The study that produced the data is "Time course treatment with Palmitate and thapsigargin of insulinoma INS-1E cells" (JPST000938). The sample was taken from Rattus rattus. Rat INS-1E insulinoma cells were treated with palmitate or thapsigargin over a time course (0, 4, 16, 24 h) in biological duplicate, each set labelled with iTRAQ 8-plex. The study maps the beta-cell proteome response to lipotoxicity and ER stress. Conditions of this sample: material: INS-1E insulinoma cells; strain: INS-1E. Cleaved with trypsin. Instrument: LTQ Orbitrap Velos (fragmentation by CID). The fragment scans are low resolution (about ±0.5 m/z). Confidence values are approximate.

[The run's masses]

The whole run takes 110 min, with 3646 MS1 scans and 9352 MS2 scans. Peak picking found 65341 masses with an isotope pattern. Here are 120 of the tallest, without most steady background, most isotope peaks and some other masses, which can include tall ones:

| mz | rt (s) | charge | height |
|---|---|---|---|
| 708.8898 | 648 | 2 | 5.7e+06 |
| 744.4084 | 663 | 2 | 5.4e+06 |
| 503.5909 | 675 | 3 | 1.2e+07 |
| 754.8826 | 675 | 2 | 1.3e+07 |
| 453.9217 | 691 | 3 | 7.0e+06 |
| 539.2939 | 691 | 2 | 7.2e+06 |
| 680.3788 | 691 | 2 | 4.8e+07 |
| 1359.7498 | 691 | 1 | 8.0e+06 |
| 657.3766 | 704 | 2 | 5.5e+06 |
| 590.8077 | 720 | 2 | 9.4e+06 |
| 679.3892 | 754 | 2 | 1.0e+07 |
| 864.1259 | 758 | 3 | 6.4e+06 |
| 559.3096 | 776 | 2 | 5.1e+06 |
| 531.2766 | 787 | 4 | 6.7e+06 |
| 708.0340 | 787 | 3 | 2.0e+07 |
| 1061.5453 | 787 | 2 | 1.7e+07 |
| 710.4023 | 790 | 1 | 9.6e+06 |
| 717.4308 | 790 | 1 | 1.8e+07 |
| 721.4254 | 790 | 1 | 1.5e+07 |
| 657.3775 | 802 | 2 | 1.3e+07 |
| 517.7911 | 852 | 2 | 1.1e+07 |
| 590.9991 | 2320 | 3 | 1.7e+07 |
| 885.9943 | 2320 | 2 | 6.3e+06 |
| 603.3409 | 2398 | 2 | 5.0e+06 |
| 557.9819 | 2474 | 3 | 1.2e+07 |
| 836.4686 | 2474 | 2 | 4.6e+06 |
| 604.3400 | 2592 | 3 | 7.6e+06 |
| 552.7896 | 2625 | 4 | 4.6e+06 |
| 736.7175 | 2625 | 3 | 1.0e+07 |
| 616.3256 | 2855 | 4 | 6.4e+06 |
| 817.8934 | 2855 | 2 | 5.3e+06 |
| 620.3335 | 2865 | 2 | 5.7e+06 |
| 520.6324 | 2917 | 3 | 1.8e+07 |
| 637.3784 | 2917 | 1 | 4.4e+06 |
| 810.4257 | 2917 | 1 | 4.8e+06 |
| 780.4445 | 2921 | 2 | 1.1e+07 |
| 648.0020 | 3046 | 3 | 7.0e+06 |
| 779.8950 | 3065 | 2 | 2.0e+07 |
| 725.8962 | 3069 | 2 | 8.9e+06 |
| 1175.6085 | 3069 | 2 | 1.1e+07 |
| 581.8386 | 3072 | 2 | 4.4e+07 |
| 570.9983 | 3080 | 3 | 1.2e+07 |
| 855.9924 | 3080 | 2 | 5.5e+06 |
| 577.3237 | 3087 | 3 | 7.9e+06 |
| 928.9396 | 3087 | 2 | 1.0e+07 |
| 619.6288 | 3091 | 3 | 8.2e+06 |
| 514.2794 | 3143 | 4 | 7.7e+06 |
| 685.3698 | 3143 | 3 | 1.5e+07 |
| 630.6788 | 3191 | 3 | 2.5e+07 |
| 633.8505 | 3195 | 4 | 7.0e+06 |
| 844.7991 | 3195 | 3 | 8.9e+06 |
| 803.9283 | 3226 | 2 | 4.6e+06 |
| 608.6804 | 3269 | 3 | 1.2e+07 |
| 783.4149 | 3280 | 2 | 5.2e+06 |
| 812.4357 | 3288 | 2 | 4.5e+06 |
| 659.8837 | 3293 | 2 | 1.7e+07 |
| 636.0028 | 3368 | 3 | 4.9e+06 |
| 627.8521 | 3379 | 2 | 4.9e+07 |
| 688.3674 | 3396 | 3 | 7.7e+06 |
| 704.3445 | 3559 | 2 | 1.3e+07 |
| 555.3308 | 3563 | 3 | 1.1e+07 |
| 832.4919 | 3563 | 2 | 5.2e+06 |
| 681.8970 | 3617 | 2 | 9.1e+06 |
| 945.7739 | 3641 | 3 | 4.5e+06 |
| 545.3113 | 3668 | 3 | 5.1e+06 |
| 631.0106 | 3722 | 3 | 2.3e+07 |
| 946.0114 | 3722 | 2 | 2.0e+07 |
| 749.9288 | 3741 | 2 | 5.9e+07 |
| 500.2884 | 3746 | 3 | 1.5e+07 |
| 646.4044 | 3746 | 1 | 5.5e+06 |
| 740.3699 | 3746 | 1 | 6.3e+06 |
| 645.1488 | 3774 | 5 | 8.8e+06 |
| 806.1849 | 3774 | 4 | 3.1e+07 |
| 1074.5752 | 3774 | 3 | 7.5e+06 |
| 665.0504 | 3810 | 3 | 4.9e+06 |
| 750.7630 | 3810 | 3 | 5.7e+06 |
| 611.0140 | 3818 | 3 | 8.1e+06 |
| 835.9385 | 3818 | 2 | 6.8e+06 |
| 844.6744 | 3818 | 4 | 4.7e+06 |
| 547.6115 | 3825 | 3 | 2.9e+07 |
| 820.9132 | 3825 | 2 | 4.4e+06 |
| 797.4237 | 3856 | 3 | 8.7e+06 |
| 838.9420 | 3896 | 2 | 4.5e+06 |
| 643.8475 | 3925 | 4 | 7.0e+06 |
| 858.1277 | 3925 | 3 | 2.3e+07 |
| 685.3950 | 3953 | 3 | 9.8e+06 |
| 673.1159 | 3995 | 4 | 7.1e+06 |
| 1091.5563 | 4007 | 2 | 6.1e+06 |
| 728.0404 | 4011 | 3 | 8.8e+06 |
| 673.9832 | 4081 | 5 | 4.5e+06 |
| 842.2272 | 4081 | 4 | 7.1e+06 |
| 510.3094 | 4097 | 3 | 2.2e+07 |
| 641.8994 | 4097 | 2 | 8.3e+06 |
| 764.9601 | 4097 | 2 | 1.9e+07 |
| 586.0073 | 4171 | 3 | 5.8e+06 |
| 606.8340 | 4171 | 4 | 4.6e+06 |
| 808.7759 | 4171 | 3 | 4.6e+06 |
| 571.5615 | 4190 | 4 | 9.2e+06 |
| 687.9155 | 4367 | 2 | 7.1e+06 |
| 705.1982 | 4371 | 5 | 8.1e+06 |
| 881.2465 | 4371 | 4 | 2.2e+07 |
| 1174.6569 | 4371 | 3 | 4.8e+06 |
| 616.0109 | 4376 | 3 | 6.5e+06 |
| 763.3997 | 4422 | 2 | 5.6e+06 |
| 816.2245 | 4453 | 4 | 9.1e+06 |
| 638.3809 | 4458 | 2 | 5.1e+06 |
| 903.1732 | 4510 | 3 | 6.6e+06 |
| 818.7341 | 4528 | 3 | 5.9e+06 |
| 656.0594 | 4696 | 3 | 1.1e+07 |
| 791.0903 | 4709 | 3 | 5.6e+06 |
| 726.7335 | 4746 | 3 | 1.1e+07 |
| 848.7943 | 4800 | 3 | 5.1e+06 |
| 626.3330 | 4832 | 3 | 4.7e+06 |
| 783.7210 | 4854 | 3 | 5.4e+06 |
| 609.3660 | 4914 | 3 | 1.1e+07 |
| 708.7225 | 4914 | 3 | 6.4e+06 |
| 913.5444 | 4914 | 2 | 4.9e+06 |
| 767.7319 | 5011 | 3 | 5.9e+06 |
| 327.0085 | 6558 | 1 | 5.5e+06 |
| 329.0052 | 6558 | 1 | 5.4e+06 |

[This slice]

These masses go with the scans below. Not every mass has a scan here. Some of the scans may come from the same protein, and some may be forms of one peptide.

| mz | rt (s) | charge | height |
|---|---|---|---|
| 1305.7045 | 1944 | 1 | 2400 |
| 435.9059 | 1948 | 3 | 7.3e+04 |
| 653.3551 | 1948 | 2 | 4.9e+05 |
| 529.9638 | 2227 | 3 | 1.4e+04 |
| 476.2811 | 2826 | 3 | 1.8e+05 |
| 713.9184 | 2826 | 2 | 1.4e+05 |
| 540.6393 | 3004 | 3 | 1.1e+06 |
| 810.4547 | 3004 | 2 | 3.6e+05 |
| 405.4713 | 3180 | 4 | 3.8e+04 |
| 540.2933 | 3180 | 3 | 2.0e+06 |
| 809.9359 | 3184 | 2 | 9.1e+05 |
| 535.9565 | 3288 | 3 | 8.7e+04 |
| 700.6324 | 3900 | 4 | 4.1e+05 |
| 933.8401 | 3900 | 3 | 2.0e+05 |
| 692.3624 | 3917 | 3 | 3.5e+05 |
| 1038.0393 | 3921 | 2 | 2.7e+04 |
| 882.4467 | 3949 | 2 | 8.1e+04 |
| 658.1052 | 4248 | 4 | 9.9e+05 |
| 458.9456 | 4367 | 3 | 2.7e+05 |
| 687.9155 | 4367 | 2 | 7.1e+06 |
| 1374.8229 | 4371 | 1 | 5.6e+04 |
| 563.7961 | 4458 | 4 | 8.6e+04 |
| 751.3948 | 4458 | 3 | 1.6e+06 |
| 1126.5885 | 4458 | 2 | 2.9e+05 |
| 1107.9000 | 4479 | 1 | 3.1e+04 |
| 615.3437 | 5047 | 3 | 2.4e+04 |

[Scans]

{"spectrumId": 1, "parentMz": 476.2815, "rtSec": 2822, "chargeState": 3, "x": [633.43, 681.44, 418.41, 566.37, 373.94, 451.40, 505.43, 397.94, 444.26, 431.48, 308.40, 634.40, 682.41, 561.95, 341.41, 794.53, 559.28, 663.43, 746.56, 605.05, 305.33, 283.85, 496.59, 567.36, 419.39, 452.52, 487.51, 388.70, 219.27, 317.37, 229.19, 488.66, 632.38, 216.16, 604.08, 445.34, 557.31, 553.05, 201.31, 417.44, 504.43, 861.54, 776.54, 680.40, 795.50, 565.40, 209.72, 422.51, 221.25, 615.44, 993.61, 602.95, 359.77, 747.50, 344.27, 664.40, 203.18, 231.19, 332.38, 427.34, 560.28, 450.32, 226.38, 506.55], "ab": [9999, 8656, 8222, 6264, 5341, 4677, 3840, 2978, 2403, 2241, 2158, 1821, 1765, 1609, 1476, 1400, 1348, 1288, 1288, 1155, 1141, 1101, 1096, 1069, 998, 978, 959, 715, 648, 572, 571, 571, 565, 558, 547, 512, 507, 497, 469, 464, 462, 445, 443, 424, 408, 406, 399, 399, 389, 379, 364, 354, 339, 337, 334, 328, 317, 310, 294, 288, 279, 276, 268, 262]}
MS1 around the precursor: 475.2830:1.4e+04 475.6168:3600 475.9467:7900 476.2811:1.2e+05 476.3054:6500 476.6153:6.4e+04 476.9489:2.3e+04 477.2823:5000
Best candidate: [+304.2054]-ISQLDDK[+304.2054]
Match probability: 0.99
From: RNA exonuclease 4 (Rexo4, F7ESM1, Rattus norvegicus)
Marked peaks:
mz,ion
283.85,y2(2+)
341.41,y3(2+)
373.94,b4(2+)
397.94,y4(2+)
418.41,b1
419.39,b1+i
431.48,b5(2+)
451.40,y1
452.52,y1+i
505.43,b2 or y6(2+)
566.37,y2
567.36,y2+i
615.44,b3-H2O
633.43,b3
634.40,b3+i
663.43,y3-H2O
681.44,y3
682.41,y3+i
746.56,b4
747.50,b4+i
776.54,y4-H2O
794.53,y4
795.50,y4+i
861.54,b5

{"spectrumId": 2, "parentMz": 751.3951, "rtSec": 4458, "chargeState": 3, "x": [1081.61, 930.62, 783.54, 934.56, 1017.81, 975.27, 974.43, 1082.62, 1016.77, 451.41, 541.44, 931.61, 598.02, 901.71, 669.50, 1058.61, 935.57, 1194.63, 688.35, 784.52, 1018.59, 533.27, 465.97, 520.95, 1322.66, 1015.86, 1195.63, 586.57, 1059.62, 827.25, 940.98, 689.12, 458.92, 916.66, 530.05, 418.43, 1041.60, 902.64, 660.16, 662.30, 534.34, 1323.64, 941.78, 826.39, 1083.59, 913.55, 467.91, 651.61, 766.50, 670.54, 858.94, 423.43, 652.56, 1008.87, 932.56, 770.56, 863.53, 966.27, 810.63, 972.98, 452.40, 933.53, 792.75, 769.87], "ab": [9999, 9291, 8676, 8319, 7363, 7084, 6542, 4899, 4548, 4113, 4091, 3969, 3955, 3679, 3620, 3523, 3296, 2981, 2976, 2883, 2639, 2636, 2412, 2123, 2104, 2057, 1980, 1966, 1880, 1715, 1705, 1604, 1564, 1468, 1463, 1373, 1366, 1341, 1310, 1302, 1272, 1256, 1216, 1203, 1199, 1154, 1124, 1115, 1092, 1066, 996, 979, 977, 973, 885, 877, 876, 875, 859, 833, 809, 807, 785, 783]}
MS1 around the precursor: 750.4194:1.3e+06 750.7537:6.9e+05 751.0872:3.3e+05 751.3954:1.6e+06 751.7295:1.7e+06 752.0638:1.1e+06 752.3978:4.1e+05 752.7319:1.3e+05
Best candidate: [+304.2054]-LDENSAFLQFNW[+31.9898]K[+304.2054]
Match probability: 0.90
From: Spectrin alpha chain, non-erythrocytic 1 (Sptan1, P16086, Rattus norvegicus)
Marked peaks:
mz,ion
418.43,b1
451.41,y1
452.40,y1+i
458.92,b6-H2O(2+)
465.97,y4(2+)
467.91,b6(2+)
530.05,y5(2+)
541.44,b7(2+)
586.57,y6(2+)
598.02,b8(2+)
660.16,y7(2+)
662.30,b3 or b9(2+)
669.50,y2
670.54,y2+i
766.50,y3-NH3
783.54,y3
784.52,y3+i
792.75,b11(2+)
863.53,b5
901.71,b12(2+)
913.55,y4-NH3
930.62,y4
931.61,y4+i
934.56,b6
935.57,b6+i
1041.60,y5-NH3
1058.61,y5
1059.62,y5+i
1081.61,b7
1082.62,b7+i
1194.63,b8
1195.63,b8+i
1322.66,b9
1323.64,b9+i

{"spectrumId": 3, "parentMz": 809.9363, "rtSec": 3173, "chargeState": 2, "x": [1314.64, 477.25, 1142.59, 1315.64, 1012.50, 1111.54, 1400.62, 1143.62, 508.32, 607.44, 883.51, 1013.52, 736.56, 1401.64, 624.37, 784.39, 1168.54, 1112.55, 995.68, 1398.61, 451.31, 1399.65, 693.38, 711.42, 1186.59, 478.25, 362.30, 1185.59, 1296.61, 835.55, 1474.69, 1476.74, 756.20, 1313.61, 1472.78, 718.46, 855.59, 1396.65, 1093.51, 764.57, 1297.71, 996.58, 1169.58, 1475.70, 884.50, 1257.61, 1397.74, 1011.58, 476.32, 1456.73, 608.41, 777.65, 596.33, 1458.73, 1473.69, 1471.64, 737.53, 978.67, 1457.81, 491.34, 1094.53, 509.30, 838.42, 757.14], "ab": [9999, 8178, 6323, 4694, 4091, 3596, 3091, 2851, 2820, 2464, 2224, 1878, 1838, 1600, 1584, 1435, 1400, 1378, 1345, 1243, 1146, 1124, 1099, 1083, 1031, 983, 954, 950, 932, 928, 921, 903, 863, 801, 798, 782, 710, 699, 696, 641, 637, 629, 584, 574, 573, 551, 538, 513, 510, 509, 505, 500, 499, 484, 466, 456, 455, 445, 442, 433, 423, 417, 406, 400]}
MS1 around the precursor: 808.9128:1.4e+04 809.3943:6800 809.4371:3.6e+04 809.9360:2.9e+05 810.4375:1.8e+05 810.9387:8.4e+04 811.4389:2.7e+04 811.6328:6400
Best candidate: [+304.2054]-GDFC[+57.0215]VEVGK[+304.2054]
Match probability: 0.99
From: Nucleoside diphosphate kinase (Nme3, A6HCY6, Rattus norvegicus)
Marked peaks:
mz,ion
362.30,b1
451.31,y1
477.25,b2
478.25,b2+i
491.34,y2-NH3
508.32,y2
509.30,y2+i
596.33,a3
607.44,y3
608.41,y3+i
624.37,b3
718.46,y4-H2O
736.56,y4
737.53,y4+i
784.39,b4
835.55,y5
883.51,b5
884.50,b5+i
978.67,y6-NH3
995.68,y6
996.58,y6+i
1012.50,b6
1013.52,b6+i
1093.51,b7-H2O
1094.53,b7-H2O+i
1111.54,b7
1112.55,b7+i
1142.59,y7
1143.62,y7+i
1168.54,b8
1169.58,b8+i
1257.61,y8

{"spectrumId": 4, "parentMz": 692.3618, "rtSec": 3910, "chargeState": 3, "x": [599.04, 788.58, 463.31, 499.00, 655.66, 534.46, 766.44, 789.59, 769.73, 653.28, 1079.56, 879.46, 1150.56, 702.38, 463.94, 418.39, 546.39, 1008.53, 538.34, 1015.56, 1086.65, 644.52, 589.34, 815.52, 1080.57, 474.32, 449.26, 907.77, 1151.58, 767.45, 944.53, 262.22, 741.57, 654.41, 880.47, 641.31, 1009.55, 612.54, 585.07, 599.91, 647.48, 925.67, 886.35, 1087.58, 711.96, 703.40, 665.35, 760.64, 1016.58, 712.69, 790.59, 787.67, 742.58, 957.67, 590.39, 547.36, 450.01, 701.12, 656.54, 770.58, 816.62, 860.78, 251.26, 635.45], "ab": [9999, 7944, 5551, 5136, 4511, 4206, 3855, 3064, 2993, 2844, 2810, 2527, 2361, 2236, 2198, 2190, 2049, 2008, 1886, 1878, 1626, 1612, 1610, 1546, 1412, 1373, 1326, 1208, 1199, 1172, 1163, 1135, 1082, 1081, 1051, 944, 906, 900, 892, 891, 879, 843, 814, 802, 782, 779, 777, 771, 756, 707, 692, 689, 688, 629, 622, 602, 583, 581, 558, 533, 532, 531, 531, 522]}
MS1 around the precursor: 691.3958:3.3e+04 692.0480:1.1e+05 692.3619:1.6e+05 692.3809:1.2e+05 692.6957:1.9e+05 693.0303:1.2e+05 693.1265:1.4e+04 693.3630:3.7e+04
Best candidate: [+304.2054]-IQELHAAEILDM[+15.9949]ESR
Match probability: 0.99
From: A-kinase anchoring protein 9 (Akap9, A0A0G2K548, Rattus norvegicus)
Marked peaks:
mz,ion
262.22,y2
418.39,b1
463.31,b5(2+)
499.00,b6(2+)
534.46,b7(2+)
538.34,y4
546.39,b2
547.36,b2+i
599.04,b8(2+)
644.52,y11(2+)
647.48,a3
653.28,y5
654.41,y5+i
655.66,b9(2+)
701.12,y12(2+)
711.96,b10(2+)
766.44,y6
767.45,y6+i
769.73,b11(2+)
788.58,b4
789.59,b4+i
879.46,y7
880.47,y7+i
907.77,b13(2+)
925.67,b5
1008.53,y8
1009.55,y8+i
1079.56,y9
1080.57,y9+i
1150.56,y10
1151.58,y10+i

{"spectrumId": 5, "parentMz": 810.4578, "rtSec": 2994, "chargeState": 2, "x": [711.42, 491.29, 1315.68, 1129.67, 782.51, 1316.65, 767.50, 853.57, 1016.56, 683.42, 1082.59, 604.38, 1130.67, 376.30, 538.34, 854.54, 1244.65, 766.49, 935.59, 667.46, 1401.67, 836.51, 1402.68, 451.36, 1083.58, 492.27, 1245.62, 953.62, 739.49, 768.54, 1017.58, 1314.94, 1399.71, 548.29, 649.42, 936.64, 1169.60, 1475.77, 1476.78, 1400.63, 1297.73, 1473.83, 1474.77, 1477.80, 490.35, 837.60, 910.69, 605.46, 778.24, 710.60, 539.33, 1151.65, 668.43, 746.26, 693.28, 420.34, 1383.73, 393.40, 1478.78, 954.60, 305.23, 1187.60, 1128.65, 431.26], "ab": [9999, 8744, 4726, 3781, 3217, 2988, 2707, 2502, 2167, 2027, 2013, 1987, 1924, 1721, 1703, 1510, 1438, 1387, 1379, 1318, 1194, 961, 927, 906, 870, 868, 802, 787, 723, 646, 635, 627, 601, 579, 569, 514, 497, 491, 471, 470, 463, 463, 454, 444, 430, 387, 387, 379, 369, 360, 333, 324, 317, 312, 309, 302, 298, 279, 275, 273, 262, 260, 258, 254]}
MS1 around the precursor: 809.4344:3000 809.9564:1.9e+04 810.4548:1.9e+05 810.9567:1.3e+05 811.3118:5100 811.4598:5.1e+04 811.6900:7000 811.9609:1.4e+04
Best candidate: [+304.2054]-ADLYSVESK[+304.2054]
Match probability: 0.99
From: Omega-amidase NIT2 (Nit2, Q497B0, Rattus norvegicus)
Marked peaks:
mz,ion
376.30,b1
451.36,y1
491.29,b2
492.27,b2+i
538.34,y2
539.33,y2+i
604.38,b3
605.46,b3+i
649.42,y3-H2O
667.46,y3
668.43,y3+i
739.49,a4
766.49,y4
767.50,b4
768.54,b4+i
836.51,b5-H2O or y5-NH3
853.57,y5
935.59,b6-H2O
936.64,b6-H2O+i
953.62,b6
954.60,b6+i
1016.56,y6
1017.58,y6+i
1082.59,b7
1083.58,b7+i
1129.67,y7
1130.67,y7+i
1151.65,b8-H2O
1169.60,b8
1244.65,y8
1245.62,y8+i

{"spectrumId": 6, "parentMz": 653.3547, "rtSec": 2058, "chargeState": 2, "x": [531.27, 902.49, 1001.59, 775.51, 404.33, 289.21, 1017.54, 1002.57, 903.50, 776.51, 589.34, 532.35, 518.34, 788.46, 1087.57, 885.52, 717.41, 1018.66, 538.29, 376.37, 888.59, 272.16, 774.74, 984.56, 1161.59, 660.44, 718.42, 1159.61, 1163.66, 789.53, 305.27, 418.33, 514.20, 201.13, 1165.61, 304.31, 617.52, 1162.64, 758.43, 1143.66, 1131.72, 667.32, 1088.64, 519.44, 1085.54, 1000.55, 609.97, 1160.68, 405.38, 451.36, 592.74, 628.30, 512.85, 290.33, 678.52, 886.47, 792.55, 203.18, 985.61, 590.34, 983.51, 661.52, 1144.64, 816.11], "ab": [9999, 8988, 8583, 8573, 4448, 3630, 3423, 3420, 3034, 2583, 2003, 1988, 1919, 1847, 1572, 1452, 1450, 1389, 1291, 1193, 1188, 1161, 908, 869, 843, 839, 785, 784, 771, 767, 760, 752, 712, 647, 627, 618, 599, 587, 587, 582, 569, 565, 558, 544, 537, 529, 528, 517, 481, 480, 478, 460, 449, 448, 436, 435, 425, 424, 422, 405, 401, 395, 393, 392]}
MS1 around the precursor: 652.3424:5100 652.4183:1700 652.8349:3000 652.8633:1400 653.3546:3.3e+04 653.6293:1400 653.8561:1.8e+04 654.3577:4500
Best candidate: [+304.2054]-VNAADIENR
Match probability: 0.99
From: Tyrosine-protein phosphatase non-receptor type 6 (Ptpn6, P81718, Rattus norvegicus)
Marked peaks:
mz,ion
272.16,y2-NH3
289.21,y2
376.37,a1
404.33,b1
405.38,b1+i
418.33,y3
518.34,b2
519.44,b2+i
531.27,y4
532.35,y4+i
589.34,b3
590.34,b3+i
628.30,y5-H2O
660.44,b4
661.52,b4+i
717.41,y6
718.42,y6+i
758.43,b5-NH3
775.51,b5
776.51,b5+i
788.46,y7
789.53,y7+i
885.52,y8-NH3
886.47,y8-NH3+i
888.59,b6
902.49,y8
903.50,y8+i
1000.55,b7-NH3
1017.54,b7
1018.66,b7+i
1131.72,b8

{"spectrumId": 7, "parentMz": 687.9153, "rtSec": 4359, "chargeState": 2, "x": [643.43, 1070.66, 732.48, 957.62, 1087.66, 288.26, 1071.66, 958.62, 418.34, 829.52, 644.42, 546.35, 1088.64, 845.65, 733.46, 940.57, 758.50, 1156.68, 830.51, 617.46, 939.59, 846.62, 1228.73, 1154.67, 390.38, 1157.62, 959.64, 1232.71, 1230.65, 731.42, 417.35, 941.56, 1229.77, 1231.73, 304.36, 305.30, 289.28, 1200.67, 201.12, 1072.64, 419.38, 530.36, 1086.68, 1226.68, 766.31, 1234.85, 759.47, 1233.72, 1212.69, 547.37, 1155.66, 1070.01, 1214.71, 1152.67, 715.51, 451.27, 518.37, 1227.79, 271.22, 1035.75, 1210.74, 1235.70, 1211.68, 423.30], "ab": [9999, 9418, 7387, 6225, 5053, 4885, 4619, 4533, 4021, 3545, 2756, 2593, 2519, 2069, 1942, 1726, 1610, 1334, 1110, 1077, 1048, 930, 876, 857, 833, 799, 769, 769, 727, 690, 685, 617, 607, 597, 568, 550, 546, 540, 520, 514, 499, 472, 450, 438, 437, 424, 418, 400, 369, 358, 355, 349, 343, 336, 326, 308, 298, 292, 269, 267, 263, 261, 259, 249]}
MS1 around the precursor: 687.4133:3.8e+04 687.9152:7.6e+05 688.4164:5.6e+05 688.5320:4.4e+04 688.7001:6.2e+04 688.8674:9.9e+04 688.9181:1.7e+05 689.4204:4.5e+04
Best candidate: [+304.2054]-LQADLLELR
Match probability: 0.99
From: peptidylprolyl isomerase (Fkbp15, A0A8I6A7U0, Rattus norvegicus)
Marked peaks:
mz,ion
271.22,y2-NH3
288.26,y2
390.38,a1
417.35,y3
418.34,b1
419.38,b1+i
518.37,a2
530.36,y4
546.35,b2
547.37,b2+i
617.46,b3
643.43,y5
644.42,y5+i
715.51,b4-NH3
732.48,b4
733.46,b4+i
758.50,y6
759.47,y6+i
829.52,y7
830.51,y7+i
845.65,b5
846.62,b5+i
939.59,y8-H2O
940.57,y8-NH3 or b6-H2O
957.62,y8
1070.66,b7-NH3
1071.66,b7-NH3+i
1087.66,b7
1088.64,b7+i
1200.67,b8

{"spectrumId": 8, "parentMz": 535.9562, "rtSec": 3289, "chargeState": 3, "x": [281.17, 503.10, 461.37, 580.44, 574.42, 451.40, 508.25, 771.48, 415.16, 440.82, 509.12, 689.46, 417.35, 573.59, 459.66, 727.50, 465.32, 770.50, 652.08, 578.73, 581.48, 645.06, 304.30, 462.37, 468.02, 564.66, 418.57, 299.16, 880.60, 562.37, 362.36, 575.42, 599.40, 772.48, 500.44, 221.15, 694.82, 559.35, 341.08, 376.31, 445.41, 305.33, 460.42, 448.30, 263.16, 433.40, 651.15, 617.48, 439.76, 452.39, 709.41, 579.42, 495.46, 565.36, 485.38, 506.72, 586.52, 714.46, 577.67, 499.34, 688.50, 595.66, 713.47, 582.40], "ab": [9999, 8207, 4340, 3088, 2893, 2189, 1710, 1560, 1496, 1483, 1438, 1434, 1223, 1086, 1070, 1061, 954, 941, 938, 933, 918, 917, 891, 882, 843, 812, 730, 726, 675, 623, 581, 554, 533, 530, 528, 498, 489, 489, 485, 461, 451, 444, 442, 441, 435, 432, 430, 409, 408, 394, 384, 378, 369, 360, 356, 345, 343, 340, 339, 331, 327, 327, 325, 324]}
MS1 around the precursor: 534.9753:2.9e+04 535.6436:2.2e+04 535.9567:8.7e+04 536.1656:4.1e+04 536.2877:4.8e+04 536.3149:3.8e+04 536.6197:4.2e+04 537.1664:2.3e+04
Best candidate: [+304.2054]-GVIDM[+15.9949]GNS[-18.0106]LIER
Match probability: 0.80
From: Spectrin alpha chain, non-erythrocytic 1 (Sptan1, P16086, Rattus norvegicus), if the peptide is right
Marked peaks:
mz,ion
304.30,y2
362.36,b1
417.35,y3
433.40,a2
459.66,y8(2+)
461.37,b2
462.37,b2+i
573.59,y10(2+)
574.42,b3
575.42,b3+i
599.40,y5
652.08,b10(2+)
689.46,b4
713.47,y6
770.50,y7

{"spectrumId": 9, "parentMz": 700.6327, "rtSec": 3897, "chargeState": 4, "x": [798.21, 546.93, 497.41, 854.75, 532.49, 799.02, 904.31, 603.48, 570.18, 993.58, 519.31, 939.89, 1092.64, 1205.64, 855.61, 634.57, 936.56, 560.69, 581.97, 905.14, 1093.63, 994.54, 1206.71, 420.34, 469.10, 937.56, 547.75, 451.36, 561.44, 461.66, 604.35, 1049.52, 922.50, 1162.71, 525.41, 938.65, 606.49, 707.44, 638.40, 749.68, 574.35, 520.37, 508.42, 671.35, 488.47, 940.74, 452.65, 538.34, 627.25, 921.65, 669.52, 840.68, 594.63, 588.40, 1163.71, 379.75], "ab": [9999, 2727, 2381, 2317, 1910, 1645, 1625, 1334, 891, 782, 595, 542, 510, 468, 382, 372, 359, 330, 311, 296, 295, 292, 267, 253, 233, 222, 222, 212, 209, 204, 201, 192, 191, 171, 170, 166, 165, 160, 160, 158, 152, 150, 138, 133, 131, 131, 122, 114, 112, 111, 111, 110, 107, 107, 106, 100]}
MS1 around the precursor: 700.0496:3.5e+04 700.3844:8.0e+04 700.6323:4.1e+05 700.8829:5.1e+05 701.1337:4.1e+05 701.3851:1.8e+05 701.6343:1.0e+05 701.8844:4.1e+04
Best candidate: [+304.2054]-DVSTSQAVLPDDFPRYPVGK[+304.2054]
Match probability: 0.99
From: Insulin-like growth factor 2 (Igf2, P01346, Rattus norvegicus)
Marked peaks:
mz,ion
420.34,b1
451.36,y1
497.41,b7(2+)
519.31,b2
520.37,b2+i
532.49,y11(3+)
546.93,b8(2+)
570.18,y12(3+)
603.48,b9(2+) or y13(3+)
634.57,y8(2+)
798.21,y11(2+)
854.75,y12(2+)
904.31,y13(2+)
939.89,y14(2+)
993.58,b7
994.54,b7+i
1092.64,b8
1093.63,b8+i
1205.64,b9
1206.71,b9+i

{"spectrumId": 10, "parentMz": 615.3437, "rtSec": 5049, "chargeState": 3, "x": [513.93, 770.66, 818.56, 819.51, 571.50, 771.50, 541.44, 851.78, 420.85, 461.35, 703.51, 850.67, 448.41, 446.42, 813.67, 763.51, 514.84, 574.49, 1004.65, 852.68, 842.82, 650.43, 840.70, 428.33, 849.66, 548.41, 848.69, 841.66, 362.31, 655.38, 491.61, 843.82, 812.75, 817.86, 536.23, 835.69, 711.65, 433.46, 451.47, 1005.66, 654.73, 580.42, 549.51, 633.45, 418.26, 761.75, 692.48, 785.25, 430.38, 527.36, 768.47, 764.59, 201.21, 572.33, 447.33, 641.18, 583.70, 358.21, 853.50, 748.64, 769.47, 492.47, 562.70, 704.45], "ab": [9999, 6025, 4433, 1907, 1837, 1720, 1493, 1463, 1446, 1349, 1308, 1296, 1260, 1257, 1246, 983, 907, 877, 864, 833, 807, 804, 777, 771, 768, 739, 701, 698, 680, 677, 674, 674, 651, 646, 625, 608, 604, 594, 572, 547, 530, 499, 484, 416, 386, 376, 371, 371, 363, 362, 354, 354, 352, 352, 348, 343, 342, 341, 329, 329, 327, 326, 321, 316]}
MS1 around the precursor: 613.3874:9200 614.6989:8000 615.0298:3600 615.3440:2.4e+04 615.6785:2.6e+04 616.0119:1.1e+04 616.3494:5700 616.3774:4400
Best candidate: [+304.2054]-GVLEDIQLNLFTR with a sodium ion in place of a proton (+21.982 Da) (unlocalised)
Match probability: 0.90
From: Bifunctional glutamate/proline--tRNA ligase (Eprs1, A0A8I6GJ92, Rattus norvegicus)
Marked peaks:
mz,ion
362.31,b1
420.85,b5(2+)
433.46,a2
446.42,y7(2+)
461.35,b2
541.44,b7(2+)
571.50,y9(2+)
574.49,b3
633.45,y5-NH3
650.43,y5
692.48,y11(2+)
703.51,b4
704.45,b4+i
763.51,y6
764.59,y6+i
1004.65,y8
1005.66,y8+i

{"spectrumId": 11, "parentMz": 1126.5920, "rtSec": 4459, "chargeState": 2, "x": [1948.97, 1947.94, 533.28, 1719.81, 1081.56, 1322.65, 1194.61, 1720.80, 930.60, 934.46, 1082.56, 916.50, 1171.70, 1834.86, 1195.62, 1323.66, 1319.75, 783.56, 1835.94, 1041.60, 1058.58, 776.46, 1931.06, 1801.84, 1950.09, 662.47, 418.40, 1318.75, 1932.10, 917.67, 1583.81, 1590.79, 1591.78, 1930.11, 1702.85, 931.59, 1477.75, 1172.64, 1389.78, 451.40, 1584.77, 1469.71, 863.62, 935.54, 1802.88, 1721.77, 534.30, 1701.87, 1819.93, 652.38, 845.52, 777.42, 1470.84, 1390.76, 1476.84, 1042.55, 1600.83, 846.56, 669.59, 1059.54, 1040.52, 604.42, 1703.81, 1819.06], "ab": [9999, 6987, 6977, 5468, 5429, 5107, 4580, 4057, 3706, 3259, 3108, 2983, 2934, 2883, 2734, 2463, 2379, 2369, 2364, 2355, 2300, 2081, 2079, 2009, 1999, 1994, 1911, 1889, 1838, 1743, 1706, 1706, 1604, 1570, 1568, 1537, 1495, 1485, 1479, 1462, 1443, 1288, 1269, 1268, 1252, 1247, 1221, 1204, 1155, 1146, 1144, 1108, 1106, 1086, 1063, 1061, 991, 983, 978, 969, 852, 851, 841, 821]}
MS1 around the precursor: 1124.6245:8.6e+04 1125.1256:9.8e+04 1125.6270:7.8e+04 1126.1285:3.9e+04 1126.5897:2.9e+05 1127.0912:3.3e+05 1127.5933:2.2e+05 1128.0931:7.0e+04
The same neutral mass as scan 2, at another charge and at about the same time. The peaks in common include that scan's b6, b7, b8, b9, y1, y3, y4 and y5.
Best candidate: [+304.2054]-LDENSAFLQFNW[+31.9898]K[+304.2054]
Match probability: 0.90
From: Spectrin alpha chain, non-erythrocytic 1 (Sptan1, P16086, Rattus norvegicus)
Marked peaks:
mz,ion
418.40,b1
451.40,y1
533.28,b2
534.30,b2+i
652.38,y2-NH3
662.47,b3
776.46,b4
777.42,b4+i
783.56,y3
845.52,b5-H2O
916.50,b6-H2O
917.67,b6-H2O+i
930.60,y4
931.59,y4+i
934.46,b6
935.54,b6+i
1040.52,y5-H2O
1041.60,y5-NH3
1042.55,y5-NH3+i
1058.58,y5
1059.54,y5+i
1081.56,b7
1082.56,b7+i
1171.70,y6
1172.64,y6+i
1194.61,b8
1195.62,b8+i
1318.75,y7
1322.65,b9
1323.66,b9+i
1389.78,y8
1390.76,y8+i
1469.71,b10
1470.84,b10+i
1476.84,y9
1583.81,b11
1584.77,b11+i
1590.79,y10
1591.78,y10+i
1701.87,y11-H2O
1702.85,y11-NH3
1703.81,y11-NH3+i
1719.81,y11
1720.80,y11+i
1801.84,b12
1802.88,b12+i
1834.86,y12
1835.94,y12+i

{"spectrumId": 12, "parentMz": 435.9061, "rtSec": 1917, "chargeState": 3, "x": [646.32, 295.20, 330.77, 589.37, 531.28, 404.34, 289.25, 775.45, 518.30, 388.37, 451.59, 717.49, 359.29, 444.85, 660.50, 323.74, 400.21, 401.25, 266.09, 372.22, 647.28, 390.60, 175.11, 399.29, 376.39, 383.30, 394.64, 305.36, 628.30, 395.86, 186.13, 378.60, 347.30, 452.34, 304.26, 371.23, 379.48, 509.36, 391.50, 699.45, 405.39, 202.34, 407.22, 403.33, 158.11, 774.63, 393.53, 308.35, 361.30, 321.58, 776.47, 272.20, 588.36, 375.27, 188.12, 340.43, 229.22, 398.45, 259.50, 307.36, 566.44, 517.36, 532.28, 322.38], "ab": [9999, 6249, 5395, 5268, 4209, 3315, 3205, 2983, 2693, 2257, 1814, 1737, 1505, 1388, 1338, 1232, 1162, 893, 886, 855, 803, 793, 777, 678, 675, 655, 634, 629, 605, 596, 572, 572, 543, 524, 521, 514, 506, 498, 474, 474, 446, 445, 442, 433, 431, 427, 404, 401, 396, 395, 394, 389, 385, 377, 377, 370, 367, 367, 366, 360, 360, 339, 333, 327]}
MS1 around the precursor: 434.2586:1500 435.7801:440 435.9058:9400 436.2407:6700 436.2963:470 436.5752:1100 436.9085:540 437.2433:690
Same neutral mass as scan 6, at another charge, but 2 min earlier. Recurring here: scan 6's b1, b2, b3, b4, b5, y2, y4 and y6.
Best candidate: [+304.2054]-VNAADIENR
Match probability: 0.99
From: Tyrosine-protein phosphatase non-receptor type 6 (Ptpn6, P81718, Rattus norvegicus)
Marked peaks:
mz,ion
158.11,y1-NH3
175.11,y1
266.09,y4(2+)
272.20,y2-NH3
289.25,y2
295.20,b3(2+)
323.74,y5(2+)
330.77,b4(2+)
359.29,y6(2+)
376.39,a1
388.37,b5(2+)
400.21,y3-H2O
404.34,b1
405.39,b1+i
444.85,b6(2+)
451.59,y8(2+)
518.30,b2
531.28,y4
532.28,y4+i
589.37,b3
646.32,y5
647.28,y5+i
660.50,b4
717.49,y6
775.45,b5
776.47,b5+i

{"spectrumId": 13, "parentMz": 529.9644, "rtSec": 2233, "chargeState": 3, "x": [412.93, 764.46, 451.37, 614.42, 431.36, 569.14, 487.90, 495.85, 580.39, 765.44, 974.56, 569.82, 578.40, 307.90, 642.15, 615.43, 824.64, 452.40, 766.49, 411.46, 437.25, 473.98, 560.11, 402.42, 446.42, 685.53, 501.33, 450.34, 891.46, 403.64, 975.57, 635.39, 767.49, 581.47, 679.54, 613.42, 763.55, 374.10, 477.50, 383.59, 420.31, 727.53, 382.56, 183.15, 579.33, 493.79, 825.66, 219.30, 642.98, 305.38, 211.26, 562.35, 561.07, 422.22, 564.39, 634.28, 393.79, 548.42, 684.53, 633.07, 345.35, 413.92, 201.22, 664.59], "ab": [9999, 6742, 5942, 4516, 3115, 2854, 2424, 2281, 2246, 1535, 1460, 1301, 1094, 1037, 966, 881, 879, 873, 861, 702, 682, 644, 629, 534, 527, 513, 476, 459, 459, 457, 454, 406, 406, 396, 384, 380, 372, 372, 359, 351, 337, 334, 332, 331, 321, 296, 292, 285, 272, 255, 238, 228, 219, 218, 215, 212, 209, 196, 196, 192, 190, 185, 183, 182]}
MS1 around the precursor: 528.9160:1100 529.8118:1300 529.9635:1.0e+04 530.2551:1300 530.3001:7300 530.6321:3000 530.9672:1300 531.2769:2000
Best candidate: [+304.2054]-DSAGEPLYK[+304.2054]
Match probability: 0.99
From: Plexin-B2 (Plxnb2, A6K7K6, Rattus norvegicus)
Marked peaks:
mz,ion
307.90,y2(2+)
412.93,y4(2+)
420.31,b1
431.36,b6(2+)
451.37,y1
452.40,y1+i
477.50,y5(2+)
487.90,b7(2+)
569.14,b8(2+)
578.40,b3
579.33,b3+i
614.42,y2
615.43,y2+i
635.39,b4
727.53,y3
764.46,b5
765.44,b5+i
824.64,y4
825.66,y4+i
974.56,b7
975.57,b7+i

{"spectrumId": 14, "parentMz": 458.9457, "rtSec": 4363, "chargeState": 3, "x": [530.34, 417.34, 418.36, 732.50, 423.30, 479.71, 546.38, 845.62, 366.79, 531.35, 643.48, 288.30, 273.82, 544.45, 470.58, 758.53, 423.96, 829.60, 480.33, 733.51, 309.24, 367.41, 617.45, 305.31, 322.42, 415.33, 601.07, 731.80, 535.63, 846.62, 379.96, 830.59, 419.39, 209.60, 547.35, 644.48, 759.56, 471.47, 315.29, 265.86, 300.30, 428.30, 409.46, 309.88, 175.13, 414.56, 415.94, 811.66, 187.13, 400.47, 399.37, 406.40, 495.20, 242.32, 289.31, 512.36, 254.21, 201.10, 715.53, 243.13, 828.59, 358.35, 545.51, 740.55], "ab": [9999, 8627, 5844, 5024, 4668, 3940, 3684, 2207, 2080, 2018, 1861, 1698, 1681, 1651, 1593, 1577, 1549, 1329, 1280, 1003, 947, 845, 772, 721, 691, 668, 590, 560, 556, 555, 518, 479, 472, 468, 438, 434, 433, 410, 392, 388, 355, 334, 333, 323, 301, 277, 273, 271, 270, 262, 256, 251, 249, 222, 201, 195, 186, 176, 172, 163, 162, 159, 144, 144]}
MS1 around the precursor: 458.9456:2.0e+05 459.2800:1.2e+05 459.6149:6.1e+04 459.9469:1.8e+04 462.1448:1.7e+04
The same neutral mass as scan 7, in a different charge state and at about the same time. Recurring here: scan 7's b4, b5, y2, y3, y4, y5, y6 and y7.
Best candidate: [+304.2054]-LQADLLELR
Match probability: 0.99
From: peptidylprolyl isomerase (Fkbp15, A0A8I6A7U0, Rattus norvegicus)
Marked peaks:
mz,ion
175.13,y1
265.86,y4(2+)
273.82,b2(2+)
288.30,y2
309.24,b3(2+)
322.42,y5(2+)
366.79,b4(2+)
379.96,y6(2+)
399.37,y3-H2O
415.33,y7(2+)
417.34,y3
423.30,b5(2+)
479.71,y8(2+) or b6(2+)
530.34,y4
531.35,y4+i
544.45,b7(2+)
546.38,b2
547.35,b2+i
601.07,b8(2+)
617.45,b3
643.48,y5
644.48,y5+i
732.50,b4
733.51,b4+i
758.53,y6
759.56,y6+i
829.60,y7
830.59,y7+i
845.62,b5
846.62,b5+i

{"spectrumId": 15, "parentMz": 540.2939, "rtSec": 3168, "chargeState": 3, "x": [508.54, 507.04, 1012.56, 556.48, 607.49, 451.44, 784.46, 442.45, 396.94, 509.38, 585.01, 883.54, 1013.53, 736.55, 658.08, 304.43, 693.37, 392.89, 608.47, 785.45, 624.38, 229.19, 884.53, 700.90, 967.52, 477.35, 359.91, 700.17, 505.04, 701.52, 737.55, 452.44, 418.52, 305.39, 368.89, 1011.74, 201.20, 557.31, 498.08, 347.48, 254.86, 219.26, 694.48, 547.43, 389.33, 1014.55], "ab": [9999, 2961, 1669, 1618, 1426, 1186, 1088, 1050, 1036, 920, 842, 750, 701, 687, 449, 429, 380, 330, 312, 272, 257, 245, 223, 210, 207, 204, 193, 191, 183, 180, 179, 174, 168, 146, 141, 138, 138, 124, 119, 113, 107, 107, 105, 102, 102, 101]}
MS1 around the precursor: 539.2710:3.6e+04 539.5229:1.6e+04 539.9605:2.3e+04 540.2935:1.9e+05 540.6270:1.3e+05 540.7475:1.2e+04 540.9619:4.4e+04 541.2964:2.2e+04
The same neutral mass as scan 3, in a different charge state and at about the same time. Recurring here: that scan's b3, b4, b5, b6, y1, y2, y3 and y4.
Best candidate: [+304.2054]-GDFC[+57.0215]VEVGK[+304.2054]
Match probability: 0.99
From: Nucleoside diphosphate kinase (Nme3, A6HCY6, Rattus norvegicus)
Marked peaks:
mz,ion
304.43,y3(2+)
392.89,b4(2+)
442.45,b5(2+)
451.44,y1
452.44,y1+i
477.35,b2
507.04,b6(2+)
508.54,y2
509.38,y2+i
556.48,b7(2+)
585.01,b8(2+)
607.49,y3
608.47,y3+i
624.38,b3
736.55,y4
737.55,y4+i
784.46,b4
785.45,b4+i
883.54,b5
884.53,b5+i
1012.56,b6
1013.53,b6+i

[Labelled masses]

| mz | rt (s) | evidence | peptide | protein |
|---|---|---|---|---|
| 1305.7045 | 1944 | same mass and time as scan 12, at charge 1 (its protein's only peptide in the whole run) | [+304.2054]-VNAADIENR | Ptpn6 (rests on one peptide) |
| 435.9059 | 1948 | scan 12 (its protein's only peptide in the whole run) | [+304.2054]-VNAADIENR | Ptpn6 (rests on one peptide) |
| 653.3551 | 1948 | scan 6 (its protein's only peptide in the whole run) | [+304.2054]-VNAADIENR | Ptpn6 (rests on one peptide) |
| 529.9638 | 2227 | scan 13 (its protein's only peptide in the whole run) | [+304.2054]-DSAGEPLYK[+304.2054] | Plxnb2 (rests on one peptide) |
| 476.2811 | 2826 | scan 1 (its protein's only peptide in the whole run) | [+304.2054]-ISQLDDK[+304.2054] | Rexo4 (rests on one peptide) |
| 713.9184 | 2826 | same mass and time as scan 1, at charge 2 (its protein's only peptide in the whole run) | [+304.2054]-ISQLDDK[+304.2054] | Rexo4 (rests on one peptide) |
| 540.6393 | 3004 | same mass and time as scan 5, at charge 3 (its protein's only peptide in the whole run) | [+304.2054]-ADLYSVESK[+304.2054] | Nit2 (rests on one peptide) |
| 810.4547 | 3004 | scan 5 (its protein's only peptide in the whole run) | [+304.2054]-ADLYSVESK[+304.2054] | Nit2 (rests on one peptide) |
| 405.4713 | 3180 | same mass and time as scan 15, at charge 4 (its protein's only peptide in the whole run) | [+304.2054]-GDFC[+57.0215]VEVGK[+304.2054] | Nme3 (rests on one peptide) |
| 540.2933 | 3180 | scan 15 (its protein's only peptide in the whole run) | [+304.2054]-GDFC[+57.0215]VEVGK[+304.2054] | Nme3 (rests on one peptide) |
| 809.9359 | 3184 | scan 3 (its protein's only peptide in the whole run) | [+304.2054]-GDFC[+57.0215]VEVGK[+304.2054] | Nme3 (rests on one peptide) |
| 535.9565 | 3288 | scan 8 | [+304.2054]-GVIDM[+15.9949]GNS[-18.0106]LIER (uncertain) | Sptan1, if the peptide is right |
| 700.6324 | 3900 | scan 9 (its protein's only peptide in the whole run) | [+304.2054]-DVSTSQAVLPDDFPRYPVGK[+304.2054] | Igf2 (rests on one peptide) |
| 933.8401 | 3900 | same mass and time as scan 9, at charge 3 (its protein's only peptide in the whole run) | [+304.2054]-DVSTSQAVLPDDFPRYPVGK[+304.2054] | Igf2 (rests on one peptide) |
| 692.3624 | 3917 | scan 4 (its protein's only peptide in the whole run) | [+304.2054]-IQELHAAEILDM[+15.9949]ESR | Akap9 (rests on one peptide) |
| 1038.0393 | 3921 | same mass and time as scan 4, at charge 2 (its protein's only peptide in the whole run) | [+304.2054]-IQELHAAEILDM[+15.9949]ESR | Akap9 (rests on one peptide) |
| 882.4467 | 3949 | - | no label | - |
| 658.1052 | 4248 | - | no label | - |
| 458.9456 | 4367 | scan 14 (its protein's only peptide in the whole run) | [+304.2054]-LQADLLELR | Fkbp15 (rests on one peptide) |
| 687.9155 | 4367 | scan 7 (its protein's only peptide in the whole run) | [+304.2054]-LQADLLELR | Fkbp15 (rests on one peptide) |
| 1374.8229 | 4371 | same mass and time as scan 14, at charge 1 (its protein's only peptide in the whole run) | [+304.2054]-LQADLLELR | Fkbp15 (rests on one peptide) |
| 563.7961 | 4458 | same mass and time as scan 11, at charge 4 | [+304.2054]-LDENSAFLQFNW[+31.9898]K[+304.2054] | Sptan1 |
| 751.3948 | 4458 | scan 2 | [+304.2054]-LDENSAFLQFNW[+31.9898]K[+304.2054] | Sptan1 |
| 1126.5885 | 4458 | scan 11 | [+304.2054]-LDENSAFLQFNW[+31.9898]K[+304.2054] | Sptan1 |
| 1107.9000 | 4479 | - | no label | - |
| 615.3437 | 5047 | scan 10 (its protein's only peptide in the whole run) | [+304.2054]-GVLEDIQLNLFTR with a sodium ion in place of a proton (+21.982 Da) (unlocalised) | Eprs1 (rests on one peptide) |